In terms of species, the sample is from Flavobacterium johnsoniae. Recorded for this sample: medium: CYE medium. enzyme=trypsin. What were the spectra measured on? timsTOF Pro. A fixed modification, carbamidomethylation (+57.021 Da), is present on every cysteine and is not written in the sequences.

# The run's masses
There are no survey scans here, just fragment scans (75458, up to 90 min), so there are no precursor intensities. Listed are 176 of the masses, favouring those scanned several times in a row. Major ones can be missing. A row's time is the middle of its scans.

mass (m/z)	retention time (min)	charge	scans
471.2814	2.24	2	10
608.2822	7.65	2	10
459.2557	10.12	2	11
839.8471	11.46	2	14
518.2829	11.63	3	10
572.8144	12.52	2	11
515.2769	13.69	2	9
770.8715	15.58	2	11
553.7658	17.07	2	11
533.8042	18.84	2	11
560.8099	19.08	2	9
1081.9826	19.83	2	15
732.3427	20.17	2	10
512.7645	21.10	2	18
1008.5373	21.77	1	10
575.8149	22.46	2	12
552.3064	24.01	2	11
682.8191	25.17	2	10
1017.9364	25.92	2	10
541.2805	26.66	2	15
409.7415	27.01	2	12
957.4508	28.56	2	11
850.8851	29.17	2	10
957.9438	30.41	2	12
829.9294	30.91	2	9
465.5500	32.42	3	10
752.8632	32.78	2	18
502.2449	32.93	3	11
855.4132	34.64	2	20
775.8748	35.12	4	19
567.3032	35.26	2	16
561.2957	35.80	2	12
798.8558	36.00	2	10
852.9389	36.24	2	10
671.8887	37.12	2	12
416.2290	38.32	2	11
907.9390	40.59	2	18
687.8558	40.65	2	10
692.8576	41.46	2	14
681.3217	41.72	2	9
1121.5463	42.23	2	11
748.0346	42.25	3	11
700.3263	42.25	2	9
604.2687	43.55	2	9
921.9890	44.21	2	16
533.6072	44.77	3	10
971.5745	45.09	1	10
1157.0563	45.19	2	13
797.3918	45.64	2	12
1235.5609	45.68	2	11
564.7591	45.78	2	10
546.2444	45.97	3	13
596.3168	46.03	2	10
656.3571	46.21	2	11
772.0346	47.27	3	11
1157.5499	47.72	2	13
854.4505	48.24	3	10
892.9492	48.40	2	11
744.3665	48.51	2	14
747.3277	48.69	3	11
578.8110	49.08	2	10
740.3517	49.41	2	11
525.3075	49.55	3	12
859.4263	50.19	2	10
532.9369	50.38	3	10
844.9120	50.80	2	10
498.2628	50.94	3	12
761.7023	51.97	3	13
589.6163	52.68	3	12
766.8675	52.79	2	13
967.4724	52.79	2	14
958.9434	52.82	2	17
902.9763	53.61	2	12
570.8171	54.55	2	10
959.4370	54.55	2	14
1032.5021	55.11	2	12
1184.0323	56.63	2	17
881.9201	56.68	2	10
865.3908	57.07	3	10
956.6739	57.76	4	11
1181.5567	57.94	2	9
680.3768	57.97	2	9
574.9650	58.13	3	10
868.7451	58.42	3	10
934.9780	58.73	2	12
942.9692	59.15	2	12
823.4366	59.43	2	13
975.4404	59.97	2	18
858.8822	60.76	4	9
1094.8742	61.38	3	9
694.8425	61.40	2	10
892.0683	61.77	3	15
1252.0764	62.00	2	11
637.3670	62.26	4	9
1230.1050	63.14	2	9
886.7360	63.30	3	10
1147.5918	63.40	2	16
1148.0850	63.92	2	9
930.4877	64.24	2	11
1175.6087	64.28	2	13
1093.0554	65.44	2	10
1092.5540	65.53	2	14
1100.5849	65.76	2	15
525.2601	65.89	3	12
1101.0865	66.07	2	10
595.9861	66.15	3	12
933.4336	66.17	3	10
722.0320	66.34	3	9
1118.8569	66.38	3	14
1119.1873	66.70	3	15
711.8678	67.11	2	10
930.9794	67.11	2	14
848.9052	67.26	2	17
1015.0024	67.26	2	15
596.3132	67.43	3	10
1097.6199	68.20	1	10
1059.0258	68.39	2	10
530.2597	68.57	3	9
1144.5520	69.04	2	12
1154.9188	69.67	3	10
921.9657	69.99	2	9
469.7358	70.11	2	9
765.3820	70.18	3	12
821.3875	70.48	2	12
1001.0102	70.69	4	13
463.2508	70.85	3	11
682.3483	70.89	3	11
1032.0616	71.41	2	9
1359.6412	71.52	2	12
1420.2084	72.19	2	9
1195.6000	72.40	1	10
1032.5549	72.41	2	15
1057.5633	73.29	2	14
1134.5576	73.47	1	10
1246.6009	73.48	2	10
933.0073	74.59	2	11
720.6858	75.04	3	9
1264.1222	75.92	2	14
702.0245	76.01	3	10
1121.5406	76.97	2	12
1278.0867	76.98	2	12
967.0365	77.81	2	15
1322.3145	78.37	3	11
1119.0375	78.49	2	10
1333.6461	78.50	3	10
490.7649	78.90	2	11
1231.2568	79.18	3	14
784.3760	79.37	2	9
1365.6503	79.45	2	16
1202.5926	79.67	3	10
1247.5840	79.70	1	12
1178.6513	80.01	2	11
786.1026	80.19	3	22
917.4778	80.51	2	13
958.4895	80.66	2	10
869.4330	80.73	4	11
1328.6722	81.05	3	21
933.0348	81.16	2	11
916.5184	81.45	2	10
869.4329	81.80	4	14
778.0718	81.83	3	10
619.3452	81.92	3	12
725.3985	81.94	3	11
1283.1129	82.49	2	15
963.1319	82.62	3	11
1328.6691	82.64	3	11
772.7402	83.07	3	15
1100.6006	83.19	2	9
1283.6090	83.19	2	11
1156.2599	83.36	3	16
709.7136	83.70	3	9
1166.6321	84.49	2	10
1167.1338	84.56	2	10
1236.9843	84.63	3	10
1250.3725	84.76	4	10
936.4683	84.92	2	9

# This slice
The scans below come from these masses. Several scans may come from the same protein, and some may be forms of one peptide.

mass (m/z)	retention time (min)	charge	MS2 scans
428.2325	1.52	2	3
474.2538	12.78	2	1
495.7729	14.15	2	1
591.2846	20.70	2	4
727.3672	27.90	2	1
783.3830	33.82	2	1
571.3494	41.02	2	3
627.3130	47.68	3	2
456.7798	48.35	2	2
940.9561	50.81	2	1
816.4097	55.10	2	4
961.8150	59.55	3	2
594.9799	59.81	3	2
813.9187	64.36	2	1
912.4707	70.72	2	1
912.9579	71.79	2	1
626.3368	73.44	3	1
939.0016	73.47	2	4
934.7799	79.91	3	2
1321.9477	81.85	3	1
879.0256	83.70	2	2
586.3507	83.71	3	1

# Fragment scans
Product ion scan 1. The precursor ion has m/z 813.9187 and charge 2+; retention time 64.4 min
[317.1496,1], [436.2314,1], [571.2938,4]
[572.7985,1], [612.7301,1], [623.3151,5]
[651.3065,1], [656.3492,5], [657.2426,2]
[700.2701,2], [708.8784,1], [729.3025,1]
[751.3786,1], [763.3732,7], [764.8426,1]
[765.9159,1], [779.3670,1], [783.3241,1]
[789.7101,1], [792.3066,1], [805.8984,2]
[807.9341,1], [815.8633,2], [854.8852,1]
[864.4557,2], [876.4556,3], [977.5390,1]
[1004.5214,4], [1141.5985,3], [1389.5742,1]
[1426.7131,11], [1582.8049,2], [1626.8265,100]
Peak assignments: int(GIHQ) = 436.2314, y9^2 = 571.2938, b6 = 623.3151, y11^2 = 656.3492, b7 = 751.3786, y6 = 763.3732, b8 = 864.4557, y7 = 876.4556, b9 = 977.5390, y8 = 1004.5214, y9 = 1141.5985, y12 = 1426.7131, parent = 1626.8265
ID: TVDGIHQILTQMDR, confident

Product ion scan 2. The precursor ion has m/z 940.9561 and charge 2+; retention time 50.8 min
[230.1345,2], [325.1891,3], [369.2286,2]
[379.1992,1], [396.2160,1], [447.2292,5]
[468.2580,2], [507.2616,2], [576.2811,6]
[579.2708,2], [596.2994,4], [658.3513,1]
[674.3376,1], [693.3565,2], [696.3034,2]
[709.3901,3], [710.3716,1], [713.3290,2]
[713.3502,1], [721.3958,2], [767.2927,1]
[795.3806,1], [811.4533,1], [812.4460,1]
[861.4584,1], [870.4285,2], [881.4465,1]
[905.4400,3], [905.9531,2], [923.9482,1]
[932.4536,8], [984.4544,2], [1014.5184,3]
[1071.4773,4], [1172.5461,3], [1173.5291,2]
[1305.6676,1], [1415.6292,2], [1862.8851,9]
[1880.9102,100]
Peak assignments: int(PNL) = 325.1891, b4-NH3 = 379.1992, y4 = 447.2292, y5 = 576.2811, b6-NH3 = 579.2708, b6 = 596.2994, y6-NH3 = 696.3034, b7 = 709.3901, y6 = 713.3290, y7-NH3 = 795.3806, y17^2 = 905.4400, parent-NH3^2 = 932.4536, y9 = 984.4544, y10 = 1071.4773, y11 = 1172.5461, b13 = 1305.6676, parent = 1880.9102
ID: APNLAELTSN[Deamidated]GVHEGTNR, leaning

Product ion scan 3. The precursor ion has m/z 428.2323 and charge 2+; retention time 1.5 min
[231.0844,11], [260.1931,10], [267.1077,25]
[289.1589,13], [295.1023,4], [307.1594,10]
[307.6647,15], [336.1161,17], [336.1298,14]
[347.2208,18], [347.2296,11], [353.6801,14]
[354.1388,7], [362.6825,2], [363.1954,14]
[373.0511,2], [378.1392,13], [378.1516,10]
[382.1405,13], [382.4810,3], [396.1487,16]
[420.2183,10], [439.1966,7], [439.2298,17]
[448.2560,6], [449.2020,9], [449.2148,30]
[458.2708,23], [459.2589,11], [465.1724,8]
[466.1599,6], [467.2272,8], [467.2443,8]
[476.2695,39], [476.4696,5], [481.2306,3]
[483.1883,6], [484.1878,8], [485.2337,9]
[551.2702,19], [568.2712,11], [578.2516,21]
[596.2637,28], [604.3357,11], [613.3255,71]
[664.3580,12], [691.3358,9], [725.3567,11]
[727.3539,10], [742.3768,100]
Peak assignments: y2 = 260.1931, int(HES-H2O) = 336.1298, y3 = 347.2296, int(HES) = 354.1388, y6-H2O^2 = 362.6825, int(EHE-H2O) = 378.1392, int(EHE) = 396.1487, y4 = 476.2695, a5 = 568.2712, b5-H2O = 578.2516, b5 = 596.2637, y5 = 613.3255, b6-H2O = 691.3358, y6-NH3 = 725.3567, y6 = 742.3768
ID: IEHESIK, fairly confident

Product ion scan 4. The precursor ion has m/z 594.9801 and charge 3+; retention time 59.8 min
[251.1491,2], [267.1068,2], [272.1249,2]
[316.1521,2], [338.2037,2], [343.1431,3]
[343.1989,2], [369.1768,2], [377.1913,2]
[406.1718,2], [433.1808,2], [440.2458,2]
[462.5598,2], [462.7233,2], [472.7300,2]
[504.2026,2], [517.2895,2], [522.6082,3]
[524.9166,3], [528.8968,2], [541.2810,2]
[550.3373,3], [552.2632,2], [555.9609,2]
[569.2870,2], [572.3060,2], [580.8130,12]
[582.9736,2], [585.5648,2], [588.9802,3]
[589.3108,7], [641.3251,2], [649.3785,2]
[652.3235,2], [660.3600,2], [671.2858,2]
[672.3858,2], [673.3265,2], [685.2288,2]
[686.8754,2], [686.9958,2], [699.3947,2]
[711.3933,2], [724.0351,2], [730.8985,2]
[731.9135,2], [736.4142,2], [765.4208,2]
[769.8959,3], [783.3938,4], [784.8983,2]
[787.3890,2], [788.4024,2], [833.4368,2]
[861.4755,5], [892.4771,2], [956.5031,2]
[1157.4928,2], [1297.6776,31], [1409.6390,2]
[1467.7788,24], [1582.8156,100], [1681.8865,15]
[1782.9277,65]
Peak assignments: int(IH) = 251.1491, int(VDG) = 272.1249, b3 = 316.1521, int(LTQ) = 343.1989, y9-NH3^2 = 572.3060, y9^2 = 580.8130, parent-H2O^3 = 588.9802, parent-NH3^3 = 589.3108, y13-NH3^2 = 783.3938, y10 = 1297.6776, y12 = 1467.7788, y13 = 1582.8156, y14 = 1681.8865, parent = 1782.9277
ID: TVDGIHQILTQMDRR, fairly confident

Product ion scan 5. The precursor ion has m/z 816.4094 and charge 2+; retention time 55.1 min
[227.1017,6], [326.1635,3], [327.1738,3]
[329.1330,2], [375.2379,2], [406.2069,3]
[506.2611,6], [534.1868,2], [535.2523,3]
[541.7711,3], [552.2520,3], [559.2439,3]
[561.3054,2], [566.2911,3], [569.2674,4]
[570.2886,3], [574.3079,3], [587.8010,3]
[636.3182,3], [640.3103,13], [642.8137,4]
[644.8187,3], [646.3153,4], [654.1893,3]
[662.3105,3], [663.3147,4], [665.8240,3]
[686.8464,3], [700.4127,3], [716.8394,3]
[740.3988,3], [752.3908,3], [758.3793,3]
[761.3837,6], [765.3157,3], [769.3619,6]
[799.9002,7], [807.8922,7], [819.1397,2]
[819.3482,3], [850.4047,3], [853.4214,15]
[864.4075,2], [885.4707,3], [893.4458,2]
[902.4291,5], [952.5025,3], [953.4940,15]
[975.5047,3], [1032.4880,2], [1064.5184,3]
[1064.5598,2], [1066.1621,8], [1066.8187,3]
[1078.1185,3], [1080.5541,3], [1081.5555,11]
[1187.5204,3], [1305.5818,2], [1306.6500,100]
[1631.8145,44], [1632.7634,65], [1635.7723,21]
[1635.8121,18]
Peak assignments: b2 = 227.1017, y4 = 406.2069, y5-NH3 = 552.2520, y5 = 569.2674, y6 = 640.3103, y12-H2O^2 = 644.8187, b6-H2O = 662.3105, b7-H2O = 761.3837, parent-NH3^2 = 807.8922, y8 = 853.4214, b8 = 893.4458, y9 = 952.5025, y10 = 1080.5541, y12 = 1306.6500, parent = 1631.8145
ID: EPVPEQVNVAYGAMK, confident

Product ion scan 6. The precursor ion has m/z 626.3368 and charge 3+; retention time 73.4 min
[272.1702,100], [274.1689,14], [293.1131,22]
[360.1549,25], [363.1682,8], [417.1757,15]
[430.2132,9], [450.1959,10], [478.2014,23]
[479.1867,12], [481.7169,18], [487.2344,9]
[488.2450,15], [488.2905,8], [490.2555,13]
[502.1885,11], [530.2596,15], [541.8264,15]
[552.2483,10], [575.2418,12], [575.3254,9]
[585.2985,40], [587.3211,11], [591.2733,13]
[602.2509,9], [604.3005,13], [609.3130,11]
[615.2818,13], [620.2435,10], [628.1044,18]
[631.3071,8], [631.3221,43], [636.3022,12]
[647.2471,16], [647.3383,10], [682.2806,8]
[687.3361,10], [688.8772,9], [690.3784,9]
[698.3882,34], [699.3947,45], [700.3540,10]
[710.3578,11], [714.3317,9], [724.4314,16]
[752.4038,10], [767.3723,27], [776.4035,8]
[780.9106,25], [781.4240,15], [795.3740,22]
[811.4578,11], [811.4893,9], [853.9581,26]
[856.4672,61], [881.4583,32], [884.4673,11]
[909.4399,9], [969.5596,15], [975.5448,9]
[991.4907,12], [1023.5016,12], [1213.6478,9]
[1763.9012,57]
Peak assignments: y2 = 272.1702, int(PFD) = 360.1549, y9^2 = 541.8264, b6-NH3 = 615.2818, y5 = 631.3221, a7 = 767.3723, b7 = 795.3740, y14^2 = 853.9581, y7 = 856.4672, y8 = 969.5596, y15 = 1763.9012
ID: LGFGQEYIIPKPFDPR, fairly confident

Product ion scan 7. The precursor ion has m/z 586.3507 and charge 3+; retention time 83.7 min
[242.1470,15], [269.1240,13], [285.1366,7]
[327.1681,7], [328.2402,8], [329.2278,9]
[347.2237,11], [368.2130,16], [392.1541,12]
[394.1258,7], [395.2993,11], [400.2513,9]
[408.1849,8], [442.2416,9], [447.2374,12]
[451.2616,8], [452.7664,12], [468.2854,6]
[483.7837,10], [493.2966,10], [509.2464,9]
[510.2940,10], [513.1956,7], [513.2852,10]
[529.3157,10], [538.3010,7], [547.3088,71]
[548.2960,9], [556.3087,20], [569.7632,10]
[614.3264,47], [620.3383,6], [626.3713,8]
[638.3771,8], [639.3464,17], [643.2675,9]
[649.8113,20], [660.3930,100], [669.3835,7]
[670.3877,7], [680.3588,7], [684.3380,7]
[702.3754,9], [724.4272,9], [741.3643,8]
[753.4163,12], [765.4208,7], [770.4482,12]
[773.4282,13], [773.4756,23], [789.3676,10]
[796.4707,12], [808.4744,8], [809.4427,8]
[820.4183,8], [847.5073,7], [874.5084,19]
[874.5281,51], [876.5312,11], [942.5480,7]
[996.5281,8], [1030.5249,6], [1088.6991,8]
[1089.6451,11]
Peak assignments: b3 = 242.1470, y3 = 347.2237, b5-H2O = 451.2616, b6-H2O = 538.3010, y5 = 547.3088, b6 = 556.3087, y6 = 660.3930, b7 = 669.3835, b8-NH3 = 753.4163, b8 = 770.4482, y7 = 773.4756, y8 = 874.5281
ID: LAGINSLTITLLAESLK, confident

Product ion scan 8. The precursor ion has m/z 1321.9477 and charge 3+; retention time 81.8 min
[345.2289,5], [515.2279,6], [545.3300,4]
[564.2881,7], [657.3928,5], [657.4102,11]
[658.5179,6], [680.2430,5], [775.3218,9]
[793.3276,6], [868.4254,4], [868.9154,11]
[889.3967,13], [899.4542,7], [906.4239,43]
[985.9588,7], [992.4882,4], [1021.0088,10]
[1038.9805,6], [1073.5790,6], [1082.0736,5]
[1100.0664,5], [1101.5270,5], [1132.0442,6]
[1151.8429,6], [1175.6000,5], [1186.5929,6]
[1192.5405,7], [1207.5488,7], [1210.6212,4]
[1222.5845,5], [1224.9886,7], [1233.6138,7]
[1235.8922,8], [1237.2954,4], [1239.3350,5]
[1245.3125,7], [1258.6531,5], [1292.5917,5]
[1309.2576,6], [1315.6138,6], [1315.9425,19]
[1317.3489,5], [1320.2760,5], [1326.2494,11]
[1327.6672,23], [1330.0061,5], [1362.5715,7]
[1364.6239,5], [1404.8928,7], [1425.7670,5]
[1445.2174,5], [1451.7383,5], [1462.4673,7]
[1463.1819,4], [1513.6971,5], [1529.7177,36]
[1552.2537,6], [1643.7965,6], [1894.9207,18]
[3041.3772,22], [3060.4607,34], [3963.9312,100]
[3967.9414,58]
Peak assignments: y3 = 345.2289, y6 = 657.4102, b6 = 680.2430, b7-H2O = 775.3218, b7 = 793.3276, y15^2 = 868.4254, b8-NH3 = 889.3967, b8 = 906.4239, y18^2 = 1021.0088, y11 = 1258.6531, parent-H2O^3 = 1315.9425, y28^2 = 1529.7177, y28-NH3 = 3041.3772
ID: NSGEEYLIPDATTNDFGVFGTANYEWDNSVIQAGLR, tentative

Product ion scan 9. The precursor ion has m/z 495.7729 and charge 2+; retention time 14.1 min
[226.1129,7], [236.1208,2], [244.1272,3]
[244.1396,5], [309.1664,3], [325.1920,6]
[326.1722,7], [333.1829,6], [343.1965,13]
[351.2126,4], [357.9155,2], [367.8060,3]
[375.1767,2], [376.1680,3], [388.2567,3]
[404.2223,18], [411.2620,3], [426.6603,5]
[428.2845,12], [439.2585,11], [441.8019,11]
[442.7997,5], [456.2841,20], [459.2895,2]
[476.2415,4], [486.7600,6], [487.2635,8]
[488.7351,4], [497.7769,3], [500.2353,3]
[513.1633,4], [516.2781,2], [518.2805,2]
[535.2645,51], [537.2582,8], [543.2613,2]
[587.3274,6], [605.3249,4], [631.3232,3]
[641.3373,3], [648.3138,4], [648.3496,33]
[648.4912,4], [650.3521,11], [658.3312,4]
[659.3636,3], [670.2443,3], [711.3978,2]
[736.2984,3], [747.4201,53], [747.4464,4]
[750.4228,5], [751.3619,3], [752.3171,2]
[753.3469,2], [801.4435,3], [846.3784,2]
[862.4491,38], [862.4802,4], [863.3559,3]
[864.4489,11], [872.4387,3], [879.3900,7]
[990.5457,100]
Peak assignments: b2 = 244.1272, b3-H2O = 325.1920, b3-NH3 = 326.1722, y3 = 333.1829, b3 = 343.1965, y4 = 404.2223, a4 = 428.2845, b4-NH3 = 439.2585, b4 = 456.2841, parent-H2O^2 = 486.7600, parent-NH3^2 = 487.2635, y5 = 535.2645, b5 = 587.3274, y6-NH3 = 631.3232, b6-NH3 = 641.3373, y6 = 648.3496, y7 = 747.4201, y8 = 862.4491, parent = 990.5457
ID: KDVIMATGR, confident

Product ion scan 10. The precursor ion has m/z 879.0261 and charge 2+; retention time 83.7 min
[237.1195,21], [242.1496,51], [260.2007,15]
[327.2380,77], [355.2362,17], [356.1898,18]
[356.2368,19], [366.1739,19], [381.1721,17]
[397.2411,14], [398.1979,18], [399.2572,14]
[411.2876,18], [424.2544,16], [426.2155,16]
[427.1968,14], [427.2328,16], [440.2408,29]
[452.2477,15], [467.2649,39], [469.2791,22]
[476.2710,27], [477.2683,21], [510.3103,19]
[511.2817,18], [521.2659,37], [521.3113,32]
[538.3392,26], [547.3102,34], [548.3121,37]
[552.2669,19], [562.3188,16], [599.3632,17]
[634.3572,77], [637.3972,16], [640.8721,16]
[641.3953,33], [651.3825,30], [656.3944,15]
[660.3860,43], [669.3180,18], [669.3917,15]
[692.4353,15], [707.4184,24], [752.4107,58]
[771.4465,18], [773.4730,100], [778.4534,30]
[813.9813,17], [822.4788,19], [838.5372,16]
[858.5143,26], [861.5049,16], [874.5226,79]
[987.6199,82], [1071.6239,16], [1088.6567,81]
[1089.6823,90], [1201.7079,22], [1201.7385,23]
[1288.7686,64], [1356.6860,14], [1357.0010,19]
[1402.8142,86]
Same neutral mass as scan 7, at another charge and at about the same time. Recurring here: scan 7's b3, b7, y5, y6, y7 and y8.
Peak assignments: b3 = 242.1496, y2 = 260.2007, a4 = 327.2380, b4 = 355.2362, int(AGIN) = 356.1898, int(TLLA) = 399.2572, b5-NH3 = 452.2477, b5 = 469.2791, y4 = 476.2710, y5 = 547.3102, a7 = 641.3953, b7-H2O = 651.3825, y6 = 660.3860, b7 = 669.3917, y7 = 773.4730, y15-NH3^2 = 778.4534, y16-NH3^2 = 813.9813, y16^2 = 822.4788, y8 = 874.5226, y9 = 987.6199, y10-NH3 = 1071.6239, y10 = 1088.6567, y11 = 1201.7385, y12 = 1288.7686, y13 = 1402.8142
ID: LAGINSLTITLLAESLK, confident

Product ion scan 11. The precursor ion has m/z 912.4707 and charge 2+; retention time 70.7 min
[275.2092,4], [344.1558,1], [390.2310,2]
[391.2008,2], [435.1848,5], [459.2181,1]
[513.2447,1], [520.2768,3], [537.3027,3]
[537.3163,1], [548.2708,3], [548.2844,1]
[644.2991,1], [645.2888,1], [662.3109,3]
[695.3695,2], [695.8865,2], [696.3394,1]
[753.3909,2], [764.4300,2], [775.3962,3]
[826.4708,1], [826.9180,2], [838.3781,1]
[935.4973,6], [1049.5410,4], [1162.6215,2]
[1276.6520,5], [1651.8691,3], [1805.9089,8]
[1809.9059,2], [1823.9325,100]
Peak assignments: y2 = 275.2092, y3 = 390.2310, b4 = 435.1848, y4-NH3 = 520.2768, y4 = 537.3027, b5 = 548.2708, b6-H2O = 644.2991, b6-NH3 = 645.2888, b6 = 662.3109, y12^2 = 695.3695, y6 = 764.4300, b7 = 775.3962, y8 = 935.4973, y9 = 1049.5410, y10 = 1162.6215, y11 = 1276.6520, y14 = 1651.8691, parent = 1823.9325
ID: TAFDINLNGNNLFDKK, confident

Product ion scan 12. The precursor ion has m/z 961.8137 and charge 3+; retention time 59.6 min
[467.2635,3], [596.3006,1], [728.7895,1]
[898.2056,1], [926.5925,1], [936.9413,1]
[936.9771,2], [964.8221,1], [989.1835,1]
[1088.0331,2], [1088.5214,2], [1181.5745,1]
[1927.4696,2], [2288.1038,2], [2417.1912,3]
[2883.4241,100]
Peak assignments: b5 = 467.2635, b6 = 596.3006, y17^2 = 936.9771, y20^2 = 1088.0331, y21 = 2288.1038, y22 = 2417.1912, parent = 2883.4241
ID: APNLAELTSNGVHEGTNRYEIGNADLK, tentative

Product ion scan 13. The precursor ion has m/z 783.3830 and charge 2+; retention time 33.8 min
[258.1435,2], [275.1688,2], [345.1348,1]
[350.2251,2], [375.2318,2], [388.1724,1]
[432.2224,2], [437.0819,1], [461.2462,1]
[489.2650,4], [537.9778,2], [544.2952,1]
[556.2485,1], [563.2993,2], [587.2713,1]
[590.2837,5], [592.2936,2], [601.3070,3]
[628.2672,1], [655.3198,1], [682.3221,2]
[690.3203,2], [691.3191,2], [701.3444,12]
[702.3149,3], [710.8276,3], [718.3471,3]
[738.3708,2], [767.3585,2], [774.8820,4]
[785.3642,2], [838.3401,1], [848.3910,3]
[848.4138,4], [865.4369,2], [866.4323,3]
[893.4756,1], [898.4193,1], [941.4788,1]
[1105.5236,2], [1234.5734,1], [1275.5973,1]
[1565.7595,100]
Peak assignments: y2-NH3 = 258.1435, y2 = 275.1688, b4 = 461.2462, y4 = 489.2650, y5-NH3 = 587.2713, b5 = 590.2837, y11-NH3^2 = 682.3221, y6 = 701.3444, b6 = 718.3471, parent-NH3^2 = 774.8820, b7-NH3 = 848.3910, y7 = 848.4138, b7 = 865.4369, y9 = 1105.5236, y10-H2O = 1234.5734, parent = 1565.7595
ID: GKQFEQFPDDVQK, confident

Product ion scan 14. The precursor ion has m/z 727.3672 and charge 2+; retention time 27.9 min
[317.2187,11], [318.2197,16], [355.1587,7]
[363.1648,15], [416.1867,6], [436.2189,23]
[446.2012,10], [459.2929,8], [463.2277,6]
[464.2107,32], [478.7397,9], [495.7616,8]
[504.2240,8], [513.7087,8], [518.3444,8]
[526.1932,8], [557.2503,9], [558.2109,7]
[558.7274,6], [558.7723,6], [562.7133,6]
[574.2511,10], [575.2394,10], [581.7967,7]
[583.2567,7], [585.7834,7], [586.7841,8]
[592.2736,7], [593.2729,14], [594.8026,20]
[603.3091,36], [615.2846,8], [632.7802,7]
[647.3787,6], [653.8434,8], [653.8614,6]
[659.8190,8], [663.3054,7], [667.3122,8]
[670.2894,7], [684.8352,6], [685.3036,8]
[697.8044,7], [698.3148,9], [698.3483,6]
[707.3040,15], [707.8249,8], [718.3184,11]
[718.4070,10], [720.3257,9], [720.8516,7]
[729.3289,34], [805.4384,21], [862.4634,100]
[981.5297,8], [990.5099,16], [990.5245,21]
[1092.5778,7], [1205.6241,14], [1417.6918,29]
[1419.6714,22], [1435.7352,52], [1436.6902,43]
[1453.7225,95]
Peak assignments: y3 = 317.2187, b3 = 363.1648, a4 = 436.2189, b4-H2O = 446.2012, b4 = 464.2107, y10^2 = 495.7616, b5-H2O = 574.2511, b5-NH3 = 575.2394, b5 = 592.2736, y12-NH3^2 = 594.8026, y12^2 = 603.3091, y13^2 = 653.8434, b7-H2O = 718.3184, y7 = 718.4070, y8 = 805.4384, y9 = 862.4634, y10 = 990.5245, y12 = 1205.6241, parent = 1453.7225
ID: FTNTQGSNSSIGLK, confident

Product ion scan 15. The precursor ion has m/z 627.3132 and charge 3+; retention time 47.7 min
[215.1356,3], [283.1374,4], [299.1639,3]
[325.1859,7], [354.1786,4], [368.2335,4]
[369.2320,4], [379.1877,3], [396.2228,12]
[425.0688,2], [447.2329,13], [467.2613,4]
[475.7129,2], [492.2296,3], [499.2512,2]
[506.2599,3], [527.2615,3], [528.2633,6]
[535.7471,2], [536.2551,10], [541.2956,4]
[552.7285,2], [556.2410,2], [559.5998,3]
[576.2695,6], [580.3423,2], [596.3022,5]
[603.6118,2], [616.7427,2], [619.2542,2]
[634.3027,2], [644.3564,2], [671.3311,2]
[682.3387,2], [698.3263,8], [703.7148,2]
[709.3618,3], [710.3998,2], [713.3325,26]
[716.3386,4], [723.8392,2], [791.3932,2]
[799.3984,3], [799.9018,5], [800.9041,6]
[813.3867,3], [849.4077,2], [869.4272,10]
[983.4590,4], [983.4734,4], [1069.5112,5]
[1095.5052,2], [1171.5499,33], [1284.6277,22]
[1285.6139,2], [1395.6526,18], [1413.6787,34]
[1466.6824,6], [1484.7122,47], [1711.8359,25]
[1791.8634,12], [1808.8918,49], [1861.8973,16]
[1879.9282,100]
Peak assignments: b3 = 283.1374, int(PNL) = 325.1859, b4 = 396.2228, y4 = 447.2329, b5 = 467.2613, y9^2 = 492.2296, y10^2 = 535.7471, y5 = 576.2695, b6 = 596.3022, y12-NH3^2 = 634.3027, y13-H2O^2 = 698.3263, y6 = 713.3325, y15^2 = 799.3984, y15^2 iso1 = 799.9018, y8 = 869.4272, y9 = 983.4590, y11 = 1171.5499, y12 = 1284.6277, y13-H2O = 1395.6526, y13 = 1413.6787, y14-H2O = 1466.6824, y14 = 1484.7122, y16 = 1711.8359, y17-NH3 = 1791.8634, y17 = 1808.8918, parent = 1879.9282
ID: APNLAELTSNGVHEGTNR, confident

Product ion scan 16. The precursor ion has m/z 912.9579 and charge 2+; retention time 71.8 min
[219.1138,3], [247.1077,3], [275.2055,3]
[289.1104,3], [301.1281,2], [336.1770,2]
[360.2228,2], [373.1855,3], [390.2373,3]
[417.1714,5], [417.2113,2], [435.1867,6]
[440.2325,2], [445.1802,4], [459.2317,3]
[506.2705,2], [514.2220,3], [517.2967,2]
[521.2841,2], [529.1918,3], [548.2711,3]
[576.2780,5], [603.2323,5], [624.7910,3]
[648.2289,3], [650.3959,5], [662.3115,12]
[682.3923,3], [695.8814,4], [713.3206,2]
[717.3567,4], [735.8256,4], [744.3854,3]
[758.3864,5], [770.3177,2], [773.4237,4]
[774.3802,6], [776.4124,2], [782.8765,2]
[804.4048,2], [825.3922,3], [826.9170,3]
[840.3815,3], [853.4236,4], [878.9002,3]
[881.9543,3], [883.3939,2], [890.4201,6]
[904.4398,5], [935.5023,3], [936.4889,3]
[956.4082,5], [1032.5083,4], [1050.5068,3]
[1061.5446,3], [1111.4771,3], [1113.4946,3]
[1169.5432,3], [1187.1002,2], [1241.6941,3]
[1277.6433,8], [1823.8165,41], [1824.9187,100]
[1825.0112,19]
Against scan 11, the neutral mass is about 0.97 Da heavier. The peaks in common include scan 11's b4, b5, b6, y2, y3 and y8. Shifted by that mass: that scan's y9 to 1050.5068, y11 to 1277.6433.
Peak assignments: y2 = 275.2055, y3 = 390.2373, b4-H2O = 417.1714, b4 = 435.1867, b5 = 548.2711, y5 = 650.3959, b6 = 662.3115, y12^2 = 695.8814, y13-H2O^2 = 744.3854, b7-NH3 = 758.3864, y14^2 = 826.9170, y15-H2O^2 = 853.4236, b8 = 890.4201, parent-NH3^2 = 904.4398, y8 = 935.5023, y9-H2O = 1032.5083, y9 = 1050.5068, y11 = 1277.6433, parent = 1824.9187
ID: TAFDINLN[Deamidated]GNNLFDKK, fairly confident; or TAFDINLNGNN[Deamidated]LFDKK, doubtful
Too few site-determining ions to place the modification firmly.

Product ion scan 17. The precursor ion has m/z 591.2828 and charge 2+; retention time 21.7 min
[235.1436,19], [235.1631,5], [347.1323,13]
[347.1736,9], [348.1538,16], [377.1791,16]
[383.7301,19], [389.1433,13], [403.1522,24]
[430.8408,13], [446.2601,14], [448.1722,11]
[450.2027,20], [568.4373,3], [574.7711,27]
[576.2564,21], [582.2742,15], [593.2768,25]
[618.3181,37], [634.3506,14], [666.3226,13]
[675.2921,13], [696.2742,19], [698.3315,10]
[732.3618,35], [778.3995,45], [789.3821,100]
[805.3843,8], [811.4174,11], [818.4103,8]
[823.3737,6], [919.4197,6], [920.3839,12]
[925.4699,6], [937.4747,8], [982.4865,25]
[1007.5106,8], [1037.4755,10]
Peak assignments: b5 = 450.2027, parent-H2O^2 = 582.2742, y5 = 618.3181, y6 = 732.3618, y7 = 789.3821, y8-NH3 = 919.4197
ID: GSTFGNSQDLR, fairly confident

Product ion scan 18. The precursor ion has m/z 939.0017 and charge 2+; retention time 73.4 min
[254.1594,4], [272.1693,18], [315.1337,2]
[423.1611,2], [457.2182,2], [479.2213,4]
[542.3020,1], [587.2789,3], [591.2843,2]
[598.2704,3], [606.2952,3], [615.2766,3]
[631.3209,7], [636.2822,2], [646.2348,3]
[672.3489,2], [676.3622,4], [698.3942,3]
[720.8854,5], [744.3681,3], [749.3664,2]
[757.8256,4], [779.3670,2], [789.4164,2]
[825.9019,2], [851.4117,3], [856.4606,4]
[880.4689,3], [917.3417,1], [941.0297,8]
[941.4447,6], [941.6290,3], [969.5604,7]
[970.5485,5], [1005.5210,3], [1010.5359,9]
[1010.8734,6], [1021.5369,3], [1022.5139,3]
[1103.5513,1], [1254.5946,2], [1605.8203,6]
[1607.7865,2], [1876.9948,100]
The same neutral mass as scan 6, in a different charge state and at about the same time. Shared peaks include scan 6's y2, y5, y7 and y8.
Peak assignments: y2-H2O = 254.1594, y2 = 272.1693, b6-NH3 = 615.2766, y5 = 631.3209, y7 = 856.4606, y8 = 969.5604, b9 = 1021.5369, b14 = 1605.8203, parent = 1876.9948
ID: LGFGQEYIIPKPFDPR, fairly confident

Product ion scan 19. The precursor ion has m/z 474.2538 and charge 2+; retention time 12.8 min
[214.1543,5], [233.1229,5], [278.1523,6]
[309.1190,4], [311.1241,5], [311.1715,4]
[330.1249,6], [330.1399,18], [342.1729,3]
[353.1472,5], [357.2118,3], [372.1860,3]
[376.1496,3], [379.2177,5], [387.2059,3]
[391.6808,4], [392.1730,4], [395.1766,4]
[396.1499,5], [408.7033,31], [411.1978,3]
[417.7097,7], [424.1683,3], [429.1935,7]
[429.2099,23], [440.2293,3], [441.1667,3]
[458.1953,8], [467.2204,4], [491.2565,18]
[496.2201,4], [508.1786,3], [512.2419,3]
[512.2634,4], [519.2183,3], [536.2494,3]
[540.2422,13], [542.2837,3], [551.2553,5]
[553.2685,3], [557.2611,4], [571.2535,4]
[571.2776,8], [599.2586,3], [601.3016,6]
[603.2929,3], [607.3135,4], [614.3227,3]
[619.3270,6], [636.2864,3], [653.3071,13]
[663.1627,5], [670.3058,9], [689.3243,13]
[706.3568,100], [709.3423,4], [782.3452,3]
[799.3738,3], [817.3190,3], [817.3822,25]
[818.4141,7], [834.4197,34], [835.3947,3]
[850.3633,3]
Peak assignments: a2 = 214.1543, y2 = 278.1523, b3-H2O = 311.1715, int(SQN) = 330.1399, y7-H2O^2 = 408.7033, y7^2 = 417.7097, int(SQNV) = 429.2099, int(QSQN) = 458.1953, y4 = 491.2565, b5-H2O = 553.2685, b5 = 571.2776, y5 = 619.3270, y6-NH3 = 689.3243, y6 = 706.3568, y7-NH3 = 817.3822, y7 = 834.4197
ID: LQSQNVMK, confident

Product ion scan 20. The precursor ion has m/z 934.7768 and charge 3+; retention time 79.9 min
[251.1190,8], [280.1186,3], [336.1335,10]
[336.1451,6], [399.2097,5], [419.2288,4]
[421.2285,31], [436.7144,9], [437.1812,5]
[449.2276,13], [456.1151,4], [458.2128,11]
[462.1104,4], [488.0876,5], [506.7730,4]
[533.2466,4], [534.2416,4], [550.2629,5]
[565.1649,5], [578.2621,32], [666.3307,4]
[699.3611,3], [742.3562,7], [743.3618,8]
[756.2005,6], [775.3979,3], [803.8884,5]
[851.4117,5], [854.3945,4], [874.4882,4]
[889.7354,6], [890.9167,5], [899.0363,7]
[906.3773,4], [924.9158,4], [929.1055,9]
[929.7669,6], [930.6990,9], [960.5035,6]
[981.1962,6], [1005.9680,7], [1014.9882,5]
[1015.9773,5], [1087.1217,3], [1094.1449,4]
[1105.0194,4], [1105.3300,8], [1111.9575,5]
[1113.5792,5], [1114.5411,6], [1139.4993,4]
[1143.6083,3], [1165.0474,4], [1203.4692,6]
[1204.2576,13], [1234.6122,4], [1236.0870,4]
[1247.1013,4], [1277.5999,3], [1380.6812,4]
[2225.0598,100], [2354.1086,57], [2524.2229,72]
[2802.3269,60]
Peak assignments: a2 = 251.1190, b3 = 336.1335, y4 = 419.2288, a4 = 421.2285, y8^2 = 436.7144, b4 = 449.2276, b5 = 578.2621, y6-H2O = 666.3307, y8-H2O = 854.3945, parent-NH3^3 = 929.1055, y19-H2O^2 = 1005.9680, y19^2 = 1014.9882, y12 = 1277.5999, y21 = 2225.0598, y22 = 2354.1086, y24 = 2524.2229, parent = 2802.3269
ID: MFGIEPVIAMVSYSNFGSSTHQNASK, fairly confident

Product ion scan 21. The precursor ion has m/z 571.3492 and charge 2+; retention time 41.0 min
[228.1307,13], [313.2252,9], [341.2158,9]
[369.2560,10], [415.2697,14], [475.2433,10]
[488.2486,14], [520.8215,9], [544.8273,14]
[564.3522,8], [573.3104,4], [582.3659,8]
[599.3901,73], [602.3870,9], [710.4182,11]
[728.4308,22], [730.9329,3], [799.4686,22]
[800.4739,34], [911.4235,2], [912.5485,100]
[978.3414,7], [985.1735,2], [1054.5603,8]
Peak assignments: int(KLA) = 313.2252, y9^2 = 520.8215, y5-NH3 = 582.3659, y5 = 599.3901, y6-H2O = 710.4182, y6 = 728.4308, y7 = 799.4686, y8 = 912.5485
ID: TKLAEPLTLR, confident

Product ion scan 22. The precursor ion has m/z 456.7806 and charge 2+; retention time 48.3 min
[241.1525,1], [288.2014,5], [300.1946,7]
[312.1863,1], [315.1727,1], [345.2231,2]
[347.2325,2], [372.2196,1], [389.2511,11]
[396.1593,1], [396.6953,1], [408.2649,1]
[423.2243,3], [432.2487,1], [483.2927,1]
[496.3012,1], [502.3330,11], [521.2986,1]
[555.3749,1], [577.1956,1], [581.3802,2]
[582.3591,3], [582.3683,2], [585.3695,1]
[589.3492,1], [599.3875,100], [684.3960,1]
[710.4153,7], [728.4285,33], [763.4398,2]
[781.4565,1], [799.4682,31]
Compared with scan 21, this peptide measures about 229.14 Da lighter. Recurring here: that scan's y5, y6 and y7.
Peak assignments: y2 = 288.2014, y5^2 = 300.1946, y3-NH3 = 372.2196, y3 = 389.2511, y4 = 502.3330, y5-H2O = 581.3802, y5-NH3 = 582.3591, y5 = 599.3875, y6-H2O = 710.4153, y6 = 728.4285, y7-H2O = 781.4565, y7 = 799.4682
ID: LAEPLTLR, confident

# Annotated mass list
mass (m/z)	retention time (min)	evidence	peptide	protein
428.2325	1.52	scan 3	IEHESIK	SusC-like TonB-dependent receptor (A5FKB8)
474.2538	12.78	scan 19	LQSQNVMK	SusC-like TonB-dependent receptor (A5FKB8)
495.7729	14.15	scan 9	KDVIMATGR	Malate dehydrogenase (Oxaloacetate-decarboxylating) (NADP(+))., Phosphate acetyltransferase (A5FJD9)
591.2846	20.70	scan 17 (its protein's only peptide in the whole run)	GSTFGNSQDLR	Putative ABC transport system permease protein (A0A1M6WIT4) (rests on one peptide)
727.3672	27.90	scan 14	FTNTQGSNSSIGLK	SusC-like TonB-dependent receptor (A5FKB8)
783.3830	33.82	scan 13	GKQFEQFPDDVQK	Acyl carrier protein phosphodiesterase (A5FBB0)
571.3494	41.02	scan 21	TKLAEPLTLR	SusC-like TonB-dependent receptor (A5FKB8)
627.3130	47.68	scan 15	APNLAELTSNGVHEGTNR	SusC-like TonB-dependent receptor (A5FKB8)
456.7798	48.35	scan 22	LAEPLTLR	SusC-like TonB-dependent receptor (A5FKB8)
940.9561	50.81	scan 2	APNLAELTSN[Deamidated]GVHEGTNR (uncertain)	SusC-like TonB-dependent receptor (A5FKB8), if the peptide is right
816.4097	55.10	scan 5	EPVPEQVNVAYGAMK	Malate dehydrogenase (Oxaloacetate-decarboxylating) (NADP(+))., Phosphate acetyltransferase (A5FJD9)
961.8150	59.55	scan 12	APNLAELTSNGVHEGTNRYEIGNADLK (uncertain)	SusC-like TonB-dependent receptor (A5FKB8) (or a close relative), if the peptide is right
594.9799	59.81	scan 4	TVDGIHQILTQMDRR	Acyl carrier protein phosphodiesterase (A5FBB0)
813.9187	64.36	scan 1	TVDGIHQILTQMDR	Acyl carrier protein phosphodiesterase (A5FBB0)
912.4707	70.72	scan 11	TAFDINLNGNNLFDKK	SusC-like TonB-dependent receptor (A5FKB8)
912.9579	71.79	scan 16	TAFDINLN[Deamidated]GNNLFDKK (site uncertain)	SusC-like TonB-dependent receptor (A5FKB8)
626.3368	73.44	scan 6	LGFGQEYIIPKPFDPR	Malate dehydrogenase (Oxaloacetate-decarboxylating) (NADP(+))., Phosphate acetyltransferase (A5FJD9)
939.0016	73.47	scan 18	LGFGQEYIIPKPFDPR	Malate dehydrogenase (Oxaloacetate-decarboxylating) (NADP(+))., Phosphate acetyltransferase (A5FJD9)
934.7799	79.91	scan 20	MFGIEPVIAMVSYSNFGSSTHQNASK	Malate dehydrogenase (Oxaloacetate-decarboxylating) (NADP(+))., Phosphate acetyltransferase (A5FJD9)
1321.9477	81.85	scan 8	NSGEEYLIPDATTNDFGVFGTANYEWDNSVIQAGLR (uncertain)	SusC-like TonB-dependent receptor (A5FKB8), if the peptide is right
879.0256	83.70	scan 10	LAGINSLTITLLAESLK	YceI-like domain-containing protein (A0A1M5FVA0)
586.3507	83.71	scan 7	LAGINSLTITLLAESLK	YceI-like domain-containing protein (A0A1M5FVA0)

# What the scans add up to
- Scans 1, 4 and 13: 3 peptides of Acyl carrier protein phosphodiesterase (Fjoh_4505, A5FBB0). These scans cover residues 28-40 and 137-151 of its 194 residues.
- Scans 3, 11, 14, 15, 16, 19, 21 and 22: 7 peptides of SusC-like TonB-dependent receptor (Fjoh_1314, A5FKB8). These scans cover residues 114-128, 242-255, 489-498, 507-524 and 692-707 of its 735 residues. Scans 2, 8 and 12 may belong here too.
- Scans 5, 6, 9, 18 and 20: 4 peptides of Malate dehydrogenase (Oxaloacetate-decarboxylating) (NADP(+))., Phosphate acetyltransferase (Fjoh_1651, A5FJD9). These scans cover residues 302-310, 356-386 and 619-644 of its 763 residues.